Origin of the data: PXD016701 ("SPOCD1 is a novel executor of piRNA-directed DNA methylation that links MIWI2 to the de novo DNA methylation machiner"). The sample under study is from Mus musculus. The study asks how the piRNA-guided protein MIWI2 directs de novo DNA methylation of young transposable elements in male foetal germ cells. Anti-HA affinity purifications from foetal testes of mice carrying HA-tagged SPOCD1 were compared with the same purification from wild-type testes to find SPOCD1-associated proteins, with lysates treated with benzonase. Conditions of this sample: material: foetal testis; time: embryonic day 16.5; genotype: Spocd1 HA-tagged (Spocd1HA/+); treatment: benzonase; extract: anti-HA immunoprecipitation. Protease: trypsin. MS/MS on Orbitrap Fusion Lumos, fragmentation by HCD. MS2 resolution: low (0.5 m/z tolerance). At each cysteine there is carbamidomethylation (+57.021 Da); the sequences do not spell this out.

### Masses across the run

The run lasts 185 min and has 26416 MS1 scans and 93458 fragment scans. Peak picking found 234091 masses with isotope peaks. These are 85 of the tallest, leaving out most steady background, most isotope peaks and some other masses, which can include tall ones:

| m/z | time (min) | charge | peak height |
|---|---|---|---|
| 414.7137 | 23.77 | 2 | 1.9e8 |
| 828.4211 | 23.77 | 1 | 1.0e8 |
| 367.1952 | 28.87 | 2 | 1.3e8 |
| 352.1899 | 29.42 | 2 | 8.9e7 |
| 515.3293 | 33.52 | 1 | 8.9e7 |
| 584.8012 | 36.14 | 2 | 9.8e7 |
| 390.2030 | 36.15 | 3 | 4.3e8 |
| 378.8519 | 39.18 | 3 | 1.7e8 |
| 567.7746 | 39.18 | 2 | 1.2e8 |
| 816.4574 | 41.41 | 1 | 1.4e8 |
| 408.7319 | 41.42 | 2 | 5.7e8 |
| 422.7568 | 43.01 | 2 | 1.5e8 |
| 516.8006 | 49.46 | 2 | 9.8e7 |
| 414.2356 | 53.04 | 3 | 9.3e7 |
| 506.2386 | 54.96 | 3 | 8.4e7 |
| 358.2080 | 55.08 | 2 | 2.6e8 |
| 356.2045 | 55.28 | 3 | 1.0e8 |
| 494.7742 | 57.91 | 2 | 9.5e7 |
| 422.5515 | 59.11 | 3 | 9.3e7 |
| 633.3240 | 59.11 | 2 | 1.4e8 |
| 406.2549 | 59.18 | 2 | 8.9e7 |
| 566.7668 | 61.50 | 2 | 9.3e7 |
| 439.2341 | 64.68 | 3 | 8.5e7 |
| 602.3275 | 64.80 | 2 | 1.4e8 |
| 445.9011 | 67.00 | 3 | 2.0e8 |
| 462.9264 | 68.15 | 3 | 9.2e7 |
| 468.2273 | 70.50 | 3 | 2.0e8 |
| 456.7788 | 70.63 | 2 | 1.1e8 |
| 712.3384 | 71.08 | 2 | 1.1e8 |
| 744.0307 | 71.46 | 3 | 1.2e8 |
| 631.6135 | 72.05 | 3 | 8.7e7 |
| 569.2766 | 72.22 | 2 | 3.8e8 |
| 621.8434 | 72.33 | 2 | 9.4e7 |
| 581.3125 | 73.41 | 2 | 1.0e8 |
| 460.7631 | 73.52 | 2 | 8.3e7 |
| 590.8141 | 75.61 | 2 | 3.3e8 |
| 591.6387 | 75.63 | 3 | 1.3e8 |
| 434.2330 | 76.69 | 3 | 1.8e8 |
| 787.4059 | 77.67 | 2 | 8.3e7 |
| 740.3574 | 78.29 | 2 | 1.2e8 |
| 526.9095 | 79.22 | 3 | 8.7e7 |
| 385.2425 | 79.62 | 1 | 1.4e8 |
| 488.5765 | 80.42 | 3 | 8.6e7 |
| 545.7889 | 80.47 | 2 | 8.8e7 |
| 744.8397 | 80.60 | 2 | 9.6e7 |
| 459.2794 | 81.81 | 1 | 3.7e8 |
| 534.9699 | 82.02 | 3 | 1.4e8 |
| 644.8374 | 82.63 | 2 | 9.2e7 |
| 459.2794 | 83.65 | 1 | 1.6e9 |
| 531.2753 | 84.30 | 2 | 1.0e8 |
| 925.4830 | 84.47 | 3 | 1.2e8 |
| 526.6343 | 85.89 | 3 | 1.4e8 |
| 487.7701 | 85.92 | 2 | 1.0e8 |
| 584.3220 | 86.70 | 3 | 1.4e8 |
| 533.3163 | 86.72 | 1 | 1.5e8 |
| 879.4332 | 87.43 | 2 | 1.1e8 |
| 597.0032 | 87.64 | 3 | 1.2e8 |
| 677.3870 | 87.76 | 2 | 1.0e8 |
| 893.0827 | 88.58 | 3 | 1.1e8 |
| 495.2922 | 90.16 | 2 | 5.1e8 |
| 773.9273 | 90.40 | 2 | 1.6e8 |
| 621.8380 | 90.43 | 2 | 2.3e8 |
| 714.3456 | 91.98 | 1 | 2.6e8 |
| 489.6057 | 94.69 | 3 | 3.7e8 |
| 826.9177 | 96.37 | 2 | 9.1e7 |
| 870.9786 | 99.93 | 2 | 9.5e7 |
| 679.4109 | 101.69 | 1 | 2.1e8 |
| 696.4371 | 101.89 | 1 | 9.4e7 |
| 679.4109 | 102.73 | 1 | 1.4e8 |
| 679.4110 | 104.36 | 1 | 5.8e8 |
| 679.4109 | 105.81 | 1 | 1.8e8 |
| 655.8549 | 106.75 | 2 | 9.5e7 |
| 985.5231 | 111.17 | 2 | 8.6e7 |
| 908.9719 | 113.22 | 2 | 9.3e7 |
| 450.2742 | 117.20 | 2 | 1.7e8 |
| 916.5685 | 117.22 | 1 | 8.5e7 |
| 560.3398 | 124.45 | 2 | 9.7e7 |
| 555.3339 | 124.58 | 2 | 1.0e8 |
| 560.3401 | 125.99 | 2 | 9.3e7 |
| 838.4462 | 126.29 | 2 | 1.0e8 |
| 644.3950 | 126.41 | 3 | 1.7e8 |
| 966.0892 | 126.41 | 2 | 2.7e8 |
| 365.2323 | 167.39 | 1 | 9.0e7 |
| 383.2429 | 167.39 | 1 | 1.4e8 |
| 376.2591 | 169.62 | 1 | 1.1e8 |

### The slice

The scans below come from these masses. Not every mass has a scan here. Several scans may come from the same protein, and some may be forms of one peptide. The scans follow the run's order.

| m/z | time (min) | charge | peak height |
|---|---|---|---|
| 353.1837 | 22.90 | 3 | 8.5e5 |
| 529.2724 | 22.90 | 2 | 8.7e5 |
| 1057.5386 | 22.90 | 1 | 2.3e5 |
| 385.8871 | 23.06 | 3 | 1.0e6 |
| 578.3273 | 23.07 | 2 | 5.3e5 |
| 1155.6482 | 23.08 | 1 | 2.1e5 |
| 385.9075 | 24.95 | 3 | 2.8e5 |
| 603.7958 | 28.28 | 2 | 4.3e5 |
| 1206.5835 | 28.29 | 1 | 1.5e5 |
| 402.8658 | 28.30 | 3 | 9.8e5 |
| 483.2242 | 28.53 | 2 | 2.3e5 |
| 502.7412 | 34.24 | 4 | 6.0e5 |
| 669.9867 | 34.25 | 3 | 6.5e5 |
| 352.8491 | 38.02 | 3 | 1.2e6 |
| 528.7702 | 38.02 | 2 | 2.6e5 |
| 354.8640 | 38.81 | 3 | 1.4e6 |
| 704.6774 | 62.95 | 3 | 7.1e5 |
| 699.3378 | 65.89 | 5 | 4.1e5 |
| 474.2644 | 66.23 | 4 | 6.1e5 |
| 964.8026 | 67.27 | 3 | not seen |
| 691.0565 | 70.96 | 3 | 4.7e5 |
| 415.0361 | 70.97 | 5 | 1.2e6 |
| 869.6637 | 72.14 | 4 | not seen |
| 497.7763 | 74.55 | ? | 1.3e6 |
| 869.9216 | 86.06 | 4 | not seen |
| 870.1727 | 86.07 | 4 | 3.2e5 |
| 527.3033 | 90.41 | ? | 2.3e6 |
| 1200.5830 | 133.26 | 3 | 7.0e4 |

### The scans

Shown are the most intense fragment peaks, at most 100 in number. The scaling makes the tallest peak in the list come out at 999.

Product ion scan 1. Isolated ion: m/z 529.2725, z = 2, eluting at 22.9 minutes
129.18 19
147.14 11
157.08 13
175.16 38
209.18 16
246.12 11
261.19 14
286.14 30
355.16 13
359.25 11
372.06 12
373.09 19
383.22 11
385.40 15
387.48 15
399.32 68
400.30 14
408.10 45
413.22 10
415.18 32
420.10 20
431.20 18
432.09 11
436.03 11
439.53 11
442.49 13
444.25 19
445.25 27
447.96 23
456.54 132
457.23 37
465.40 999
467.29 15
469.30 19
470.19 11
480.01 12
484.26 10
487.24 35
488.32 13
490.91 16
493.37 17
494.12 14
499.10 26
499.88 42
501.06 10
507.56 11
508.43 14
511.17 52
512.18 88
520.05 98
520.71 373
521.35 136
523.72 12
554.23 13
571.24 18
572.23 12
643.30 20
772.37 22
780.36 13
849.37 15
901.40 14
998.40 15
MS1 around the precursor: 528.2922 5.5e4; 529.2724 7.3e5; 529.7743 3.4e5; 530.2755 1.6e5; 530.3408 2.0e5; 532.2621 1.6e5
Peak assignments:
487.24  y4
643.30  y5 +R
772.37  y6 +E
286.14  b2 +RE
415.18  b3 +E
399.32  b6^2 +RPE
456.54  b7^2 +N
520.71  parent-H2O^2
488.32  y4 iso1
Candidate sequences:
* REERPENK | high, 99%
Protein: Protein PRRC2C (Prrc2c, Q3TLH4)

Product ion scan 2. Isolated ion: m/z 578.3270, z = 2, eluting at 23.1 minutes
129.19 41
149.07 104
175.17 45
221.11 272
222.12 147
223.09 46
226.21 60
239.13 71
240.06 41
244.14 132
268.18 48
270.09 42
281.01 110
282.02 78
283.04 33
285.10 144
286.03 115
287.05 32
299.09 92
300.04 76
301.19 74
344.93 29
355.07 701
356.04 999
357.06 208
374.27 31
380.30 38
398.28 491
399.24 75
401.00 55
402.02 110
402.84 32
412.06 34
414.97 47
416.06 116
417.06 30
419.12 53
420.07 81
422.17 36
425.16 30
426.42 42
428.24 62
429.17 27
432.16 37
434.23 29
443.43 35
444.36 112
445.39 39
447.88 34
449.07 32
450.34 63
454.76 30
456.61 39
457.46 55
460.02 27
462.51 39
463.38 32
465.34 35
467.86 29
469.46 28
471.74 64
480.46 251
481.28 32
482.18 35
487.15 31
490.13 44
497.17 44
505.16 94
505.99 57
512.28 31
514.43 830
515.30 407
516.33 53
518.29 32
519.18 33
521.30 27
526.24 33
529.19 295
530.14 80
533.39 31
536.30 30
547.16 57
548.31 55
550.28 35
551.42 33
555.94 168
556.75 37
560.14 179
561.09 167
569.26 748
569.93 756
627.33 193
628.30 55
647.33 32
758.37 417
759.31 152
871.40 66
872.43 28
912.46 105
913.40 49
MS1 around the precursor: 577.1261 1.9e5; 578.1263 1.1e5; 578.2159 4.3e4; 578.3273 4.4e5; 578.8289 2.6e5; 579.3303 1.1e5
Peak assignments:
244.14  y2 +PK
301.19  y3 +G
398.28  y4 +P
526.24  y5 +K
627.33  y6 +T
871.40  y8 +ED
514.43  y9^2 +R
285.10  b2 +KR
529.19  b4 +ED
758.37  b6 +TK
912.46  b8 +PG
268.18  b2-NH3
512.28  b4-NH3
569.26  parent-H2O^2
399.24  y4 iso1
530.14  b4 iso1
628.30  y6 iso1
759.31  b6 iso1
872.43  y8 iso1
913.40  b8 iso1
Candidate sequences:
* KREDTKPGPK | high, 99%
Protein: Protein PRRC2C (Prrc2c, Q3TLH4)

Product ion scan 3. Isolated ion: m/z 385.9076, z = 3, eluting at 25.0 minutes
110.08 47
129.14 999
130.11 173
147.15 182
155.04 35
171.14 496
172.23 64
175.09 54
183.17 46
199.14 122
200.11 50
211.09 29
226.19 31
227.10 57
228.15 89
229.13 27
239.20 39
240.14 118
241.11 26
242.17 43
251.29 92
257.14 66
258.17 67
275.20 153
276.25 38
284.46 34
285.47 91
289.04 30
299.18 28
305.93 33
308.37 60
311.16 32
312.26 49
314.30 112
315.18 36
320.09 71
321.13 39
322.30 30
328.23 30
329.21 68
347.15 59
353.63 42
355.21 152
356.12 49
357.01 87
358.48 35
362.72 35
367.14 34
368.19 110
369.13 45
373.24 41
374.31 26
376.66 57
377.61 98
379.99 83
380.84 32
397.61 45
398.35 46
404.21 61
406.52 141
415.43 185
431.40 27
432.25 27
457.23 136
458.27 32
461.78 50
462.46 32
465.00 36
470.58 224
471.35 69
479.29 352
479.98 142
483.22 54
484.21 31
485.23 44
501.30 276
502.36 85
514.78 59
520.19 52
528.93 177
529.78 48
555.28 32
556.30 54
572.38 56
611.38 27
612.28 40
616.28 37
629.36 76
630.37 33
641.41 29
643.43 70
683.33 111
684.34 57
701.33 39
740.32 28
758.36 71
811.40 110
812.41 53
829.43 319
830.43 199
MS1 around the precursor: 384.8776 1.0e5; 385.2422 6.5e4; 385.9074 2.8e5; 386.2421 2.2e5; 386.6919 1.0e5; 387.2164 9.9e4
Peak assignments:
147.15  y1 +K
275.20  y2 +K
404.21  y3 +E
501.30  y4 +P
251.29  y4^2
629.36  y5 +K
758.36  y6 +E
829.43  y7 +A
415.43  y7^2
479.29  y8^2 +K
528.93  y9^2 +V
199.14  b2 +VV
398.35  b4 +KA
129.14  y1-H2O
171.14  a2
368.19  b7-NH3^2 or b7-H2O^2
502.36  y4 iso1
630.37  y5 iso1
830.43  y7 iso1
Candidate sequences:
* VVKAEKPEKK | high, 99%
Protein: Protein PRRC2C (Prrc2c, Q3TLH4)

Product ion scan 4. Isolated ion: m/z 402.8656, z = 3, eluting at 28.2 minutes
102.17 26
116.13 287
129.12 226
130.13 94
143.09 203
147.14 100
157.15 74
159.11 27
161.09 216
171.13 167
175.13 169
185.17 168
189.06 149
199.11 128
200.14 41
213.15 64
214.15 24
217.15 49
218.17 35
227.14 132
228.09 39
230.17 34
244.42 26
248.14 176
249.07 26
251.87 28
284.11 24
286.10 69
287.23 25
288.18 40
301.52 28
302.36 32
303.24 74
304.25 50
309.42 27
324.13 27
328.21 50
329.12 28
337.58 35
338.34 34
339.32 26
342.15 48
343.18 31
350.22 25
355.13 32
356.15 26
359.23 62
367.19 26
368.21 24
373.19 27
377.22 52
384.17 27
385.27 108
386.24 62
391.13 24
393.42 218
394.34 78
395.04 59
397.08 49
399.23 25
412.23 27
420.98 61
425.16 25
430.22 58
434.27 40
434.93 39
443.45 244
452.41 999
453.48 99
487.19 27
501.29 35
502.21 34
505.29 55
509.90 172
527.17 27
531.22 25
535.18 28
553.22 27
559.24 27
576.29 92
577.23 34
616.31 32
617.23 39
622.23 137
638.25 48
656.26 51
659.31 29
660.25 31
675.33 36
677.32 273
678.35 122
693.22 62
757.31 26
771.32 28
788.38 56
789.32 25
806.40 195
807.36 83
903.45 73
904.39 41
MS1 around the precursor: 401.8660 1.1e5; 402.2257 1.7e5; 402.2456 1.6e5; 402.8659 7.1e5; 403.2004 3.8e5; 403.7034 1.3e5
Peak assignments:
147.14  y1 +K
248.14  y2 +T
377.22  y3 +E
505.29  y4 +K
576.29  y5 +A
677.32  y6 +T
806.40  y7 +E
903.45  y8 +P
452.41  y8^2
509.90  y9^2 +D
189.06  b2 +ST
129.12  y1-H2O
230.17  y2-H2O
443.45  y8-H2O^2
171.13  b2-H2O
286.10  b3-H2O
161.09  a2
577.23  y5 iso1
678.35  y6 iso1
807.36  y7 iso1
904.39  y8 iso1
Candidate sequences:
* STDPETAKETK | high, 99%
Protein: Protein PRRC2C (Prrc2c, Q3TLH4)

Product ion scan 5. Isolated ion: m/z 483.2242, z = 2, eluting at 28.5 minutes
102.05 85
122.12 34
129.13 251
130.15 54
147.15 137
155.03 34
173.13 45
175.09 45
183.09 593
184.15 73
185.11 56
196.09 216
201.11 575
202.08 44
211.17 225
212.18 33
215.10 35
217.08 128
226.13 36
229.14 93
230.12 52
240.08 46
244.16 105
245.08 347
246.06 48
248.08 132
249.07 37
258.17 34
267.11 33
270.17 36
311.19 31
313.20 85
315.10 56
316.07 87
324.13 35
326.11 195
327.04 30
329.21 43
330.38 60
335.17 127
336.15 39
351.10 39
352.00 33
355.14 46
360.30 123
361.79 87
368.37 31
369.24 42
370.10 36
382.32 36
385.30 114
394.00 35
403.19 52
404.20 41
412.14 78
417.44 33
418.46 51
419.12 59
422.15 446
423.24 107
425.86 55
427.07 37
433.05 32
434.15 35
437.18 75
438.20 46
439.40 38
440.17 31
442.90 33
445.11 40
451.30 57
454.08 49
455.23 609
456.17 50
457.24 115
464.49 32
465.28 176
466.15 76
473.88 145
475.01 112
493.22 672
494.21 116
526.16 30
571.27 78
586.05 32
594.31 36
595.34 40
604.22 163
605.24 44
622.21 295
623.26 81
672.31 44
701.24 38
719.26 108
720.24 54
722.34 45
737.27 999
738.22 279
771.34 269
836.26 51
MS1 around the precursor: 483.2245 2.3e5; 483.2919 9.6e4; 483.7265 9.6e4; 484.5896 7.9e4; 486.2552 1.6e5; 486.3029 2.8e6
Peak assignments:
147.15  y1 +K
248.08  y2 +T
335.17  y3 +S
422.15  y4 +S
493.22  y5 +A
622.21  y6 +E
737.27  y7 +D
836.26  y8 +V
229.14  b2 +EV
129.13  y1-H2O
604.22  y6-H2O
719.26  y7-H2O
360.30  y7-H2O^2
326.11  b3-H2O
526.16  b5-H2O
102.05  a1
201.11  a2
316.07  a3
423.24  y4 iso1
494.21  y5 iso1
623.26  y6 iso1
738.22  y7 iso1
Candidate sequences:
* EVDEASSTK | high, 99%
Protein: Protein PRRC2C (Prrc2c, Q3TLH4)

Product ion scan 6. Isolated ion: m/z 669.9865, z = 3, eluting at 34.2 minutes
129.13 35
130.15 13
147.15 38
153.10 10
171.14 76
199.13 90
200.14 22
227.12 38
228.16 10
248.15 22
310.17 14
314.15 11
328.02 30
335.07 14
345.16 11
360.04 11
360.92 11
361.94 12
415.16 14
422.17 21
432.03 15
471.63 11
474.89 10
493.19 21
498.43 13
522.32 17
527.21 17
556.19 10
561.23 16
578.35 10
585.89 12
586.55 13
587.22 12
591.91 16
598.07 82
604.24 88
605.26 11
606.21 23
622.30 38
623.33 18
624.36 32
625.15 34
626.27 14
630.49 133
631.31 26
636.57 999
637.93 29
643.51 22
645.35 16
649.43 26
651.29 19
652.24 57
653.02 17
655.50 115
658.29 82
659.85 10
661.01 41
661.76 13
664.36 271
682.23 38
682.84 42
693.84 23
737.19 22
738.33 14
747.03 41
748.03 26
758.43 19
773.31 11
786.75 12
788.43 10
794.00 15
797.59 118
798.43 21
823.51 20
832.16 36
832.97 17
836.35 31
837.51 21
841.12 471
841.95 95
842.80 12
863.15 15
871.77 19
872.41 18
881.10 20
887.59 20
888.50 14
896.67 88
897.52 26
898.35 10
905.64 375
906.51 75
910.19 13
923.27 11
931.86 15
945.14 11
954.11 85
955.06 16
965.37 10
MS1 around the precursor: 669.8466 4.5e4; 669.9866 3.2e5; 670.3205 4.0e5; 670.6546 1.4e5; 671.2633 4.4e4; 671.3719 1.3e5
Relative to scan 5, this peptide measures about 1042.50 Da heavier. The peaks in common include scan 5's y1, y2, y4, y5, y6 and y8.
Peak assignments:
147.15  y1 +K
248.15  y2 +T
422.17  y4 +SS
493.19  y5 +A
622.30  y6 +E
836.35  y8 +VD
747.03  y13^2
797.59  y14^2 +T
841.12  y15^2 +S
905.64  y16^2 +E
954.11  y17^2 +P
199.13  b2 +TP
328.02  b3 +E
693.84  b12^2
881.10  b16^2
129.13  y1-H2O
896.67  y16-H2O^2
598.07  y16-H2O^3
630.49  y17-H2O^3
171.14  a2
604.24  y16^3 or y6-H2O
636.57  b11^2 or y17^3
664.36  parent-H2O^3
623.33  y6 iso1
Candidate sequences:
* TPESTENRKEVDEASSTK | high, 99%
Protein: Protein PRRC2C (Prrc2c, Q3TLH4)

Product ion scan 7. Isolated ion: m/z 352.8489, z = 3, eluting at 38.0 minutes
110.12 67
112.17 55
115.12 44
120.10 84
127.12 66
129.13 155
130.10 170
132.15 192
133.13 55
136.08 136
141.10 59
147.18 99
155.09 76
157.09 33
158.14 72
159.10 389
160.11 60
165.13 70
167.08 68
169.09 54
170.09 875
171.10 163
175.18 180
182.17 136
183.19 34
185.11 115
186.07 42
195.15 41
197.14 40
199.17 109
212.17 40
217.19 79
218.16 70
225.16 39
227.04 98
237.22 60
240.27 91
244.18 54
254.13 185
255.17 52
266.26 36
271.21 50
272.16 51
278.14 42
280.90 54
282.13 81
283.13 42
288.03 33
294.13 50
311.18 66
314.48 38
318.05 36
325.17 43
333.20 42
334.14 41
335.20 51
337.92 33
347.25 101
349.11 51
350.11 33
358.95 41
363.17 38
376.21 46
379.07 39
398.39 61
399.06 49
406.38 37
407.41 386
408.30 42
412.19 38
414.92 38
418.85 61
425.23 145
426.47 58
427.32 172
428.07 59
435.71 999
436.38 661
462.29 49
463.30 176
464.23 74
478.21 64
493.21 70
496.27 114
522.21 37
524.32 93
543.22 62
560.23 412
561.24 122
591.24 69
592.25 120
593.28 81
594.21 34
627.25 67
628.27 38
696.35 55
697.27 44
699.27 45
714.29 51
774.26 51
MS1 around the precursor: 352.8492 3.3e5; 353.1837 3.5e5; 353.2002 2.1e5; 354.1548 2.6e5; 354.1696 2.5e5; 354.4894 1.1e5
Peak assignments:
175.18  y1 +R
463.30  y4 +SSN
560.23  y5 +P
407.41  y7^2 +PR
435.71  y8^2 +G
244.18  b2 +WG
240.27  b4-H2O^2
347.25  parent-H2O^3
159.10  W immonium
464.23  y4 iso1
561.24  y5 iso1
Candidate sequences:
* WGPRPSSNR | high, 99%
Protein: Protein PRRC2C (Prrc2c, Q3TLH4)

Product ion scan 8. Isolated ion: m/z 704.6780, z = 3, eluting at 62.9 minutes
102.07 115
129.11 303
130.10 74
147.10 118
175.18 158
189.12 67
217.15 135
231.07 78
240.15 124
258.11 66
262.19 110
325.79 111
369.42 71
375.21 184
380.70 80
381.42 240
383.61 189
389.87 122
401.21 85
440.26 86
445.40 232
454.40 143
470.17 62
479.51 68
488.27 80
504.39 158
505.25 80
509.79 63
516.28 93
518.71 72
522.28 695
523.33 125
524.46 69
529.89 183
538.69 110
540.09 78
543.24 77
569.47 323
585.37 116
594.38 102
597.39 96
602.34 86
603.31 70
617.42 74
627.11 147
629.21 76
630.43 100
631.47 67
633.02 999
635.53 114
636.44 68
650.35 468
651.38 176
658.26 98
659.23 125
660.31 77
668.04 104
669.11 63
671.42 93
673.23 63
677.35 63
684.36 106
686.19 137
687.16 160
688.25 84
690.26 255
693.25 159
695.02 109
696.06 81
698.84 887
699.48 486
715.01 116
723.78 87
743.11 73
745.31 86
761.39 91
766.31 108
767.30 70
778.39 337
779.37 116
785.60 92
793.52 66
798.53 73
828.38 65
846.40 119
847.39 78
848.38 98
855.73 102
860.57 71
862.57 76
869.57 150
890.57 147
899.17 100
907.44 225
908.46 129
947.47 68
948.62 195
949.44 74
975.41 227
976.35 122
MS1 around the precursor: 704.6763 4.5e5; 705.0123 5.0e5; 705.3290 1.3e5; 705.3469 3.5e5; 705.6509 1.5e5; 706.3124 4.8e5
Peak assignments:
175.18  y1 +R
262.19  y2 +S
375.21  y3 +L
522.28  y4 +F
650.35  y5 +K
325.79  y5^2
778.39  y6 +Q
389.87  y6^2
907.44  y7 +E
454.40  y7^2
518.71  y8^2 +E
569.47  y9^2 +T
684.36  y11^2 +TE
785.60  y13^2 +DS
899.17  y15^2 +AR
948.62  y16^2 +V
633.02  y16^3
217.15  b2 +TD
543.24  b5 +VAR
658.26  b6 +D
745.31  b7 +S
846.40  b8 +T
975.41  b9 +E
488.27  b9^2
538.69  b10^2 +T
668.04  b12^2 +EE
869.57  b15^2 +QKF
761.39  y6-NH3
828.38  b8-H2O
529.89  b10-H2O^2
189.12  a2
698.84  parent-H2O^3
523.33  y4 iso1
651.38  y5 iso1
779.37  y6 iso1
847.39  b8 iso1
908.46  y7 iso1
976.35  b9 iso1
Candidate sequences:
* TDVARDSTETEEQKFLSR | high, 99%
Protein: Protein PRRC2C (Prrc2c, Q3TLH4)

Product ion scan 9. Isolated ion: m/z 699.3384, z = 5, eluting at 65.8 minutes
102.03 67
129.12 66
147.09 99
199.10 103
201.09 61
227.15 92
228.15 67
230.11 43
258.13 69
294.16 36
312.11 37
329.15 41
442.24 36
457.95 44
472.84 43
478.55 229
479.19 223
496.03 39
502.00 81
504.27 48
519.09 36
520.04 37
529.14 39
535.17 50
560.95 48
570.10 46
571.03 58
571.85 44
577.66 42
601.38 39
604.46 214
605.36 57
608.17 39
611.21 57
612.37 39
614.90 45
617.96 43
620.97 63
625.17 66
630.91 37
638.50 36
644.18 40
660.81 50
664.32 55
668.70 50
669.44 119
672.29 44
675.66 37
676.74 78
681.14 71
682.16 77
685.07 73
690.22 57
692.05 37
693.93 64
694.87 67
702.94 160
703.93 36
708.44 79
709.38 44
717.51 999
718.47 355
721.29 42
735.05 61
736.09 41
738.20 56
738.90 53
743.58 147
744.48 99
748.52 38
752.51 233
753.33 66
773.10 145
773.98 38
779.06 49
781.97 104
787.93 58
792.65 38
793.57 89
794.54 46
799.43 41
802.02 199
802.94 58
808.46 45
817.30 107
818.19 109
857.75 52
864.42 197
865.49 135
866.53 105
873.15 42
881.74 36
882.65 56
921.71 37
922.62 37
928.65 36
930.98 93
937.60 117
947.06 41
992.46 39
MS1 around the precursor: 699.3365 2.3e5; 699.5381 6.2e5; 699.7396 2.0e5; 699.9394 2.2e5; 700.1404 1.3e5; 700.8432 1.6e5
Peak assignments:
147.09  y1 +K
294.16  y2 +F
611.21  y5 +PGY
864.42  y7 +PR
992.46  y8 +Q
604.46  y11^2 +SGA
717.51  y13^2 +PE
781.97  y14^2 +E
601.38  b5
702.94  b12^2
752.51  b13^2 +V
802.02  b14^2 +V
227.15  b2-NH3
817.30  b7 or y15^2
865.49  y7 iso1
Candidate sequences:
* QDSNRSEKETTQVVQEAEPESGAQPRPGYFK | high, 99%
Protein: Protein PRRC2C (Prrc2c, Q3TLH4)

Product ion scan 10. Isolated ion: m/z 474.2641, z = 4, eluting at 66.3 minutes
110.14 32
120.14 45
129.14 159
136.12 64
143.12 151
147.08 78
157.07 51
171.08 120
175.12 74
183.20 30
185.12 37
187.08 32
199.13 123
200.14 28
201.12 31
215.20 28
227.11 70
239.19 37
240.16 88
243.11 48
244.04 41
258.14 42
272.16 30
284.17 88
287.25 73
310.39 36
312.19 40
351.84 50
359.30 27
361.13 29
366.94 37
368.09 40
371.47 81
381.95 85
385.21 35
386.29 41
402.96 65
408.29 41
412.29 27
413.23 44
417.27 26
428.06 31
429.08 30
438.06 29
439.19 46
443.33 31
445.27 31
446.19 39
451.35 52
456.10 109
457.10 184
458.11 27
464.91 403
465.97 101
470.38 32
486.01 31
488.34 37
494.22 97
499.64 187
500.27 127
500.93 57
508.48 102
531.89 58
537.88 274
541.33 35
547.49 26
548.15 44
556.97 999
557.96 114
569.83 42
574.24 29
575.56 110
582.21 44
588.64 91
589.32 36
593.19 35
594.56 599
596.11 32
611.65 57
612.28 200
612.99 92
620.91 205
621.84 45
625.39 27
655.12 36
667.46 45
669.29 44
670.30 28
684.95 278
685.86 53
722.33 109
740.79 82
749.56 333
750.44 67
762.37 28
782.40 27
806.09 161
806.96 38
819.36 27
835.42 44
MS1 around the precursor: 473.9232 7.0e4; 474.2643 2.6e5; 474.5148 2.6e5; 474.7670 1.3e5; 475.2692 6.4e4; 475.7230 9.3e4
Peak assignments:
175.12  y1 +R
464.91  y7^2
508.48  y8^2 +S
556.97  y9^2 +P
620.91  y10^2 +Q
684.95  y11^2 +K
457.10  y11^3
749.56  y12^2 +E
806.09  y13^2 +I
537.88  y13^3
575.56  y14^3 +I
594.56  y15^3 +G
171.08  b2 +LG
284.17  b3 +I
782.40  b7
143.12  a2
Candidate sequences:
* LGIIEKQPSPEELRER | high, 99%
Protein: Protein PRRC2C (Prrc2c, Q3TLH4)

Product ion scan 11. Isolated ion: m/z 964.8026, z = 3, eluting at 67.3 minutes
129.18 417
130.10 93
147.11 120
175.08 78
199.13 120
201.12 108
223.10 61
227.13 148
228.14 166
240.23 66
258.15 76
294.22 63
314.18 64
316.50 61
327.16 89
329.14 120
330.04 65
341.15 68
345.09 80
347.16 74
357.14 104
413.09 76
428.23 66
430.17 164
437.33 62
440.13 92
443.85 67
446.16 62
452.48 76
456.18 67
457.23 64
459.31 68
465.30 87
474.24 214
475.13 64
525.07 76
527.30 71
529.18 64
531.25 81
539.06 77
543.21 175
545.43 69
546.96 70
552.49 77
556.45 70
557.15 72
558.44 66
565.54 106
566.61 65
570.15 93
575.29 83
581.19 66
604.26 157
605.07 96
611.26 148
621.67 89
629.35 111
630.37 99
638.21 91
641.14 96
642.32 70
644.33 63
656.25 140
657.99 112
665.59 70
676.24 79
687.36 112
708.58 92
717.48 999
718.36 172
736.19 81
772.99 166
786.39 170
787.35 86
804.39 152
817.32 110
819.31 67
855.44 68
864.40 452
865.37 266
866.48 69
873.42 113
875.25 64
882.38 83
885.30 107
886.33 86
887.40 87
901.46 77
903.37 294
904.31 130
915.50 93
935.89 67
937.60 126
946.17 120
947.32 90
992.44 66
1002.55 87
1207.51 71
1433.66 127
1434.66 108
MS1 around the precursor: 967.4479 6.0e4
Relative to scan 9, this peptide measures about 600.27 Da lighter. Shared peaks include that scan's y1, y2, y5, y7, y8, y11^2 and y13^2.
Peak assignments:
147.11  y1 +K
294.22  y2 +F
611.26  y5 +PGY
864.40  y7 +PR
992.44  y8 +Q
1207.51  y11 +SGA
604.26  y11^2
1433.66  y13 +PE
717.48  y13^2
817.32  y15^2 +AE
882.38  y16^2 +E
946.17  y17^2 +Q
345.09  b3 +SEK
474.24  b4 +E
575.29  b5 +T
676.24  b6 +T
804.39  b7 +Q
903.37  b8 +V
1002.55  b9 +V
915.50  b17^2
129.18  y1-H2O
440.13  y3-NH3
327.16  b3-H2O
456.18  b4-H2O
786.39  b7-H2O
885.30  b8-H2O
446.16  a4
475.13  b4 iso1
787.35  b7-H2O iso1
865.37  y7 iso1
904.31  b8 iso1
1434.66  y13 iso1
Candidate sequences:
* SEKETTQVVQEAEPESGAQPRPGYFK | high, 99%
Protein: Protein PRRC2C (Prrc2c, Q3TLH4)

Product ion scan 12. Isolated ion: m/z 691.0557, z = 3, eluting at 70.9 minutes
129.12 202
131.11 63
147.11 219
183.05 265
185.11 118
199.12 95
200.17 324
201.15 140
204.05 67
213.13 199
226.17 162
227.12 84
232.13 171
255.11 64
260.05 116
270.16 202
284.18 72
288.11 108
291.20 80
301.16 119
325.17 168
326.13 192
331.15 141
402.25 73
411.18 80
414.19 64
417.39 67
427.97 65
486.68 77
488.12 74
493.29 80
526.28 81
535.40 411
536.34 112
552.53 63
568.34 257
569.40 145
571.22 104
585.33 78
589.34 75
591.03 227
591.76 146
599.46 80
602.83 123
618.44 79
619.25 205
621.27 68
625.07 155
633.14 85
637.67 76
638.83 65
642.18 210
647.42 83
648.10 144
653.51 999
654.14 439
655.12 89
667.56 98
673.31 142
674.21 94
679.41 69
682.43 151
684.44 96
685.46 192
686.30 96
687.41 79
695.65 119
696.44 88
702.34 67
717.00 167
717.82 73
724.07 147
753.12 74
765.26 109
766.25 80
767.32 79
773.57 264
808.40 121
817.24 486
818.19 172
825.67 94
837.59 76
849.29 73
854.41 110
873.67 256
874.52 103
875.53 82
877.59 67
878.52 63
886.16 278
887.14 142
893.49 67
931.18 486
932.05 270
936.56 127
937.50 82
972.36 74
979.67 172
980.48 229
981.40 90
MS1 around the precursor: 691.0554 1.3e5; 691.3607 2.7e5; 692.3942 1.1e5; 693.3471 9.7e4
Peak assignments:
147.11  y1 +K
204.05  y2 +G
414.19  y4 +PI
568.34  y6 +PG
417.39  y8^2 +HK
602.83  y11^2 +NKE
667.56  y12^2 +E
717.00  y13^2 +V
773.57  y14^2 +L
817.24  y15^2 +S
873.67  y16^2 +L
931.18  y17^2 +D
979.67  y18^2 +P
653.51  y18^3
326.13  b3 +LPD
526.28  b5 +LS
129.12  y1-H2O
183.05  a2
Candidate sequences:
* LPDLSLVENKEHKPGPIGK | high, 99%
Protein: Protein PRRC2C (Prrc2c, Q3TLH4)

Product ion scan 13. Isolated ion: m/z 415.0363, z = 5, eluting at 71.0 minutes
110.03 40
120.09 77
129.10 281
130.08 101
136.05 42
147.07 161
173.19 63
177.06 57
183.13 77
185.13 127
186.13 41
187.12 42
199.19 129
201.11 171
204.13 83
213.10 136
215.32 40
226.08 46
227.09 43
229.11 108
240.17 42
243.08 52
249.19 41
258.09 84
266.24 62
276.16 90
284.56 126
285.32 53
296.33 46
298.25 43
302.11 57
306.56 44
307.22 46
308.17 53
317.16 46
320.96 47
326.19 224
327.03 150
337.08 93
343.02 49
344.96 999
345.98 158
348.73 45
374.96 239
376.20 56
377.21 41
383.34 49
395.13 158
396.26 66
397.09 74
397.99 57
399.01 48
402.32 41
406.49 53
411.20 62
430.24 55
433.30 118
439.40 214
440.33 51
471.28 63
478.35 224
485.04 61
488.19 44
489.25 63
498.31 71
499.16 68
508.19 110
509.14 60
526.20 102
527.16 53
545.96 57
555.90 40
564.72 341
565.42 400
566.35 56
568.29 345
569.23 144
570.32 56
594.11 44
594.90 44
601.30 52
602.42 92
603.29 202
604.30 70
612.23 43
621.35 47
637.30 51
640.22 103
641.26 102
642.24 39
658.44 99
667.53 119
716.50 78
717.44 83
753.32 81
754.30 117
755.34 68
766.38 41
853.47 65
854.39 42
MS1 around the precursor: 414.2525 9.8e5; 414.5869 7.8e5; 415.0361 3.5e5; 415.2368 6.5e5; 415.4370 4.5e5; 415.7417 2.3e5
Same neutral mass as scan 12, in a different charge state and at about the same time. Recurring here: that scan's b3, b5, y1, y2, y6, y11^2 and y12^2.
Peak assignments:
147.07  y1 +K
204.13  y2 +G
317.16  y3 +I
471.28  y5 +GP
568.29  y6 +P
603.29  y11^2
667.53  y12^2 +E
326.19  b3 +LPD
526.20  b5 +LS
129.10  y1-H2O
508.19  b5-H2O
183.13  a2
439.40  b4 or y12-H2O^3
110.03  H immonium
569.23  y6 iso1
Candidate sequences:
* LPDLSLVENKEHKPGPIGK | high, 99%
Protein: Protein PRRC2C (Prrc2c, Q3TLH4)

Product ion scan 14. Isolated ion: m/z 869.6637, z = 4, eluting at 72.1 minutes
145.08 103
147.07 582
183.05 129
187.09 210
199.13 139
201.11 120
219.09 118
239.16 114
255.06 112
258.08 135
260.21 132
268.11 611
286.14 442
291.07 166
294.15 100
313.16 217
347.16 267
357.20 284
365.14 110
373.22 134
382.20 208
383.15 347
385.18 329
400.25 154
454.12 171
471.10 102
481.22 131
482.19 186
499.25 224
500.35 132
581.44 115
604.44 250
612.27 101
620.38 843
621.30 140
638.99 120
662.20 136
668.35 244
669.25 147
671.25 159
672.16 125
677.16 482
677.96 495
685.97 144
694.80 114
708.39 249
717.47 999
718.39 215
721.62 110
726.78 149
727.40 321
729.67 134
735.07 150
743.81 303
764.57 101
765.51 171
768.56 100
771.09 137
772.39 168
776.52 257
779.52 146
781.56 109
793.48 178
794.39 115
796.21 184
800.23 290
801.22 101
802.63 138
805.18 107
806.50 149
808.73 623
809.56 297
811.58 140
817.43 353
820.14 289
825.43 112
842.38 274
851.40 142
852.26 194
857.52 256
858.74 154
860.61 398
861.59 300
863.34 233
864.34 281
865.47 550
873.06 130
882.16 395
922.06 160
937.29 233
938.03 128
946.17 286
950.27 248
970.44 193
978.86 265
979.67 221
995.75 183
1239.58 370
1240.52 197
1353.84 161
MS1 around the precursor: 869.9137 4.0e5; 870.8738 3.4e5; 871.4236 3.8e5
Relative to scan 9, the neutral mass is about 17.03 Da lighter. Recurring here: that scan's y1, y2, y7, y11^2 and y13^2. Shifted by that mass, divided by the ion's charge: that scan's b13^2 to 743.81, b14^2 to 793.48.
Peak assignments:
147.07  y1 +K
294.15  y2 +F
864.34  y7
604.44  y11^2
717.47  y13^2 +PE
817.43  y15^2 +AE
882.16  y16^2 +E
946.17  y17^2 +Q
995.75  y18^2 +V
671.25  b6
800.23  b7 +E
743.81  b13^2
793.48  b14^2 +V
857.52  b15^2 +Q
922.06  b16^2 +E
286.14  a3
865.47  parent-H2O^4
801.22  b7 iso1
Candidate sequences:
* [Gln->pyro-Glu]-QDSNRSEKETTQVVQEAEPESGAQPRPGYFK | high, 99%
Protein: Protein PRRC2C (Prrc2c, Q3TLH4)

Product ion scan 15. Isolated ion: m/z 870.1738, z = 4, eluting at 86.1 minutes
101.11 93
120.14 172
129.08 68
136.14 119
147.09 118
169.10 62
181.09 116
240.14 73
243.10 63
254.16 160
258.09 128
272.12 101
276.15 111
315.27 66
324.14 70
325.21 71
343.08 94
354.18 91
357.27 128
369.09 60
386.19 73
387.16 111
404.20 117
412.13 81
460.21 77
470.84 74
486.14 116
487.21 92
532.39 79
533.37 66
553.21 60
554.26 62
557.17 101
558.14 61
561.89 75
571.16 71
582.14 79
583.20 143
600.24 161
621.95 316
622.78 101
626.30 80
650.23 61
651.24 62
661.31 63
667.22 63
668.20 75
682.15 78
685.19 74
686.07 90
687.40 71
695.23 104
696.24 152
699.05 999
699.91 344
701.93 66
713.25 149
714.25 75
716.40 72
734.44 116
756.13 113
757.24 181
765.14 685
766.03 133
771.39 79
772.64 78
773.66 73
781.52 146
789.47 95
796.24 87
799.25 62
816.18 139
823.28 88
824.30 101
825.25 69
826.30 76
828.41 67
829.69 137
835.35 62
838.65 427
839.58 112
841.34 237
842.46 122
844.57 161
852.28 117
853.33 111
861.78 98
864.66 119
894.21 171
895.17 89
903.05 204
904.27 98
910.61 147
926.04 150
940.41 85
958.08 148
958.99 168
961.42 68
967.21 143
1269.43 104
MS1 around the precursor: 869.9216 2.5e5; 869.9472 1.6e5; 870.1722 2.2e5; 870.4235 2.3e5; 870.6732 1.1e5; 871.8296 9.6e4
Peak assignments:
147.09  y1 +K
276.15  y2 +E
404.20  y3 +K
532.39  y4 +K
661.31  y5 +E
789.47  y6 +Q
961.42  y8 +GD
716.40  y13^2
765.14  y14^2 +P
838.65  y15^2 +F
903.05  y16^2 +E
967.21  y17^2 +Q
243.10  b3 +QGG
600.24  b7
713.25  b8 +I
841.34  b9 +Q
940.41  b10 +V
129.08  y1-H2O
258.09  y2-H2O
387.16  y3-NH3
771.39  y6-H2O
169.10  b2-NH3
354.18  b4-NH3
582.14  b7-H2O
583.20  b7-NH3
695.23  b8-H2O
696.24  b8-NH3
823.28  b9-H2O
824.30  b9-NH3
101.11  a1
1269.43  b13 or y22^2
120.14  F immonium
714.25  b8 iso1
825.25  b9-NH3 iso1
842.46  b9 iso1
Candidate sequences:
* QGGQGDGIQVNSQFQQEFPSLQAAGDQEKKEK selected as M+1 | high, 98%
Protein: Protein PRRC2C (Prrc2c, Q3TLH4)

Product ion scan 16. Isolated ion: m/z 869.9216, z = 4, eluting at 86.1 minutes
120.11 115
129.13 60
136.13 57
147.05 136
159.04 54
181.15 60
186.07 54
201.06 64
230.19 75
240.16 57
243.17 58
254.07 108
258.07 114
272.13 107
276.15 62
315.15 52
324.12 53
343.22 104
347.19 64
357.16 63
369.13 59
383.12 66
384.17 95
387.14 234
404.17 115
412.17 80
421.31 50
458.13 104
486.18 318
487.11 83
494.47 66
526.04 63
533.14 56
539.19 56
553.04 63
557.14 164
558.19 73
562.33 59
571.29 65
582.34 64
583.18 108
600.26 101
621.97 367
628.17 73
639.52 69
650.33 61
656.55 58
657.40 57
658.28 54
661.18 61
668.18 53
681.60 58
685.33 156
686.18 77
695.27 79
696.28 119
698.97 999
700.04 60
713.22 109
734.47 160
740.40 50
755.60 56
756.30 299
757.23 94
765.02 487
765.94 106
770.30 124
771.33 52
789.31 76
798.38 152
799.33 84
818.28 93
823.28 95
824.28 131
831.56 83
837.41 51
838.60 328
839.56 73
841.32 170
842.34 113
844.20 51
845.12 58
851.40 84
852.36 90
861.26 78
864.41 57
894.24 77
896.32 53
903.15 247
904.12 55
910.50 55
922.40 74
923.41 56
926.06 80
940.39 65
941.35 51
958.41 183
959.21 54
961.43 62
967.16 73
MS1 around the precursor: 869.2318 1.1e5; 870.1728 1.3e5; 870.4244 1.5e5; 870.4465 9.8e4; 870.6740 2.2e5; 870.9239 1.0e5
Peak assignments:
147.05  y1 +K
276.15  y2 +E
404.17  y3 +K
789.31  y6 +QEK
961.43  y8 +GD
765.02  y14^2
838.60  y15^2 +F
903.15  y16^2 +E
186.07  b2 +QG
243.17  b3 +G
600.26  b7
713.22  b8 +I
841.32  b9 +Q
940.39  b10 +V
258.07  y2-H2O
387.14  y3-NH3
583.18  b7-NH3
695.27  b8-H2O
696.28  b8-NH3
823.28  b9-H2O
824.28  b9-NH3
120.11  F immonium
842.34  b9 iso1
Candidate sequences:
* QGGQGDGIQVNSQFQQEFPSLQAAGDQEKKEK | high, 99%
Protein: Protein PRRC2C (Prrc2c, Q3TLH4)

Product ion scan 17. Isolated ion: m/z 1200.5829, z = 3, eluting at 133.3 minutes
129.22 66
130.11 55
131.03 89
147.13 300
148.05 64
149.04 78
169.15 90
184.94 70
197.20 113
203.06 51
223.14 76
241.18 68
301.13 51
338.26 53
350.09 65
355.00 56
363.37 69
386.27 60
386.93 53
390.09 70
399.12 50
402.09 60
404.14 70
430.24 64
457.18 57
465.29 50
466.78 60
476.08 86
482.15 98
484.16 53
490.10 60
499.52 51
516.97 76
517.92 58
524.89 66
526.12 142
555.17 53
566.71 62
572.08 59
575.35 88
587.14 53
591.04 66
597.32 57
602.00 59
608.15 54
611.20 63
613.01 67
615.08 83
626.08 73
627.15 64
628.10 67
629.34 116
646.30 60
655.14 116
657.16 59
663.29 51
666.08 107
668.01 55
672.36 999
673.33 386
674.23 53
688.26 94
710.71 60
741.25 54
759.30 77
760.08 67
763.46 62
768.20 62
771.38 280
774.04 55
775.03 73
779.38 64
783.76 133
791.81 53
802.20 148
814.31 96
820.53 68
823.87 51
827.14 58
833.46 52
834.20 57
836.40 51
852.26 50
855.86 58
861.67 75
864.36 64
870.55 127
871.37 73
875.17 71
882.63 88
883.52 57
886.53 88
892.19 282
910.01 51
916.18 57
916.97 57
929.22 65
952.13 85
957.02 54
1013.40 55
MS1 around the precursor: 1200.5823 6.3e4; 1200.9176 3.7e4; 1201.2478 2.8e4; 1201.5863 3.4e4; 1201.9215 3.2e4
Peak assignments:
147.13  y1 +K
575.35  y5
672.36  y6 +P
771.38  y7 +V
870.55  y8 +V
892.19  y17^2
301.13  b3 +N[Deamidated]GQ
430.24  b4 +E
802.20  b8
871.37  y8 iso1
Candidate sequences:
* N[Deamidated]GQESGVEIGIDTIQFGAPASNGNENEVVPVLSEK | fairly high, 85%
* none of these | very low, 15%
Protein: Protein PRRC2C (Prrc2c, Q3TLH4)

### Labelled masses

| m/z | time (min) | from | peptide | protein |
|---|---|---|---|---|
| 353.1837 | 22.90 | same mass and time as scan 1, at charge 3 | REERPENK | Prrc2c |
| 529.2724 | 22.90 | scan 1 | REERPENK | Prrc2c |
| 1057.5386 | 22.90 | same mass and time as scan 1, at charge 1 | REERPENK | Prrc2c |
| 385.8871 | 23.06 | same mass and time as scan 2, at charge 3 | KREDTKPGPK | Prrc2c |
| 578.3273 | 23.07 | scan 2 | KREDTKPGPK | Prrc2c |
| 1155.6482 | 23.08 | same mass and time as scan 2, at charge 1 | KREDTKPGPK | Prrc2c |
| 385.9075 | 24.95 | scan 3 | VVKAEKPEKK | Prrc2c |
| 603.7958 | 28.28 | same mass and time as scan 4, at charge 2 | STDPETAKETK | Prrc2c |
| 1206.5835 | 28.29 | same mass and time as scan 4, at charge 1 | STDPETAKETK | Prrc2c |
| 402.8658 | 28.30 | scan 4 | STDPETAKETK | Prrc2c |
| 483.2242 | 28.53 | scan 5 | EVDEASSTK | Prrc2c |
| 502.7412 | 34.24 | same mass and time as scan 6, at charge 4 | TPESTENRKEVDEASSTK | Prrc2c |
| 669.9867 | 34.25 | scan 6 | TPESTENRKEVDEASSTK | Prrc2c |
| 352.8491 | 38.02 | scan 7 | WGPRPSSNR | Prrc2c |
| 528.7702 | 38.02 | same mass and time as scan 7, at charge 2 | WGPRPSSNR | Prrc2c |
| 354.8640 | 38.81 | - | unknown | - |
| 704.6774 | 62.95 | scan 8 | TDVARDSTETEEQKFLSR | Prrc2c |
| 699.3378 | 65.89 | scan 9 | QDSNRSEKETTQVVQEAEPESGAQPRPGYFK | Prrc2c |
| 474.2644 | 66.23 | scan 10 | LGIIEKQPSPEELRER | Prrc2c |
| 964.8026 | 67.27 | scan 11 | SEKETTQVVQEAEPESGAQPRPGYFK | Prrc2c |
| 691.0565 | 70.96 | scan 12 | LPDLSLVENKEHKPGPIGK | Prrc2c |
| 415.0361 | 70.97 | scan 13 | LPDLSLVENKEHKPGPIGK | Prrc2c |
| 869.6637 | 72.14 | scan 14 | [Gln->pyro-Glu]-QDSNRSEKETTQVVQEAEPESGAQPRPGYFK | Prrc2c |
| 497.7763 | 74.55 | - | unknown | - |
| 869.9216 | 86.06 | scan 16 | QGGQGDGIQVNSQFQQEFPSLQAAGDQEKKEK | Prrc2c |
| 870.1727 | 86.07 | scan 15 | QGGQGDGIQVNSQFQQEFPSLQAAGDQEKKEK selected as M+1 | Prrc2c |
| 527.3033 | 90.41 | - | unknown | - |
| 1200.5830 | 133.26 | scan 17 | N[Deamidated]GQESGVEIGIDTIQFGAPASNGNENEVVPVLSEK | Prrc2c |

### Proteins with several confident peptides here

- Scans 1, 2, 3, 4, 5, 6, 7, 8, 9, 10, 11, 12, 13, 14, 15, 16 and 17: 14 peptides of Protein PRRC2C (Prrc2c, Q3TLH4). These scans cover residues 128-159, 358-375, 493-508, 608-638, 835-852, 968-976, 1021-1030, 1262-1269, 1601-1610, 1993-2027, 2053-2071 and 2101-2111 of its 2846 residues.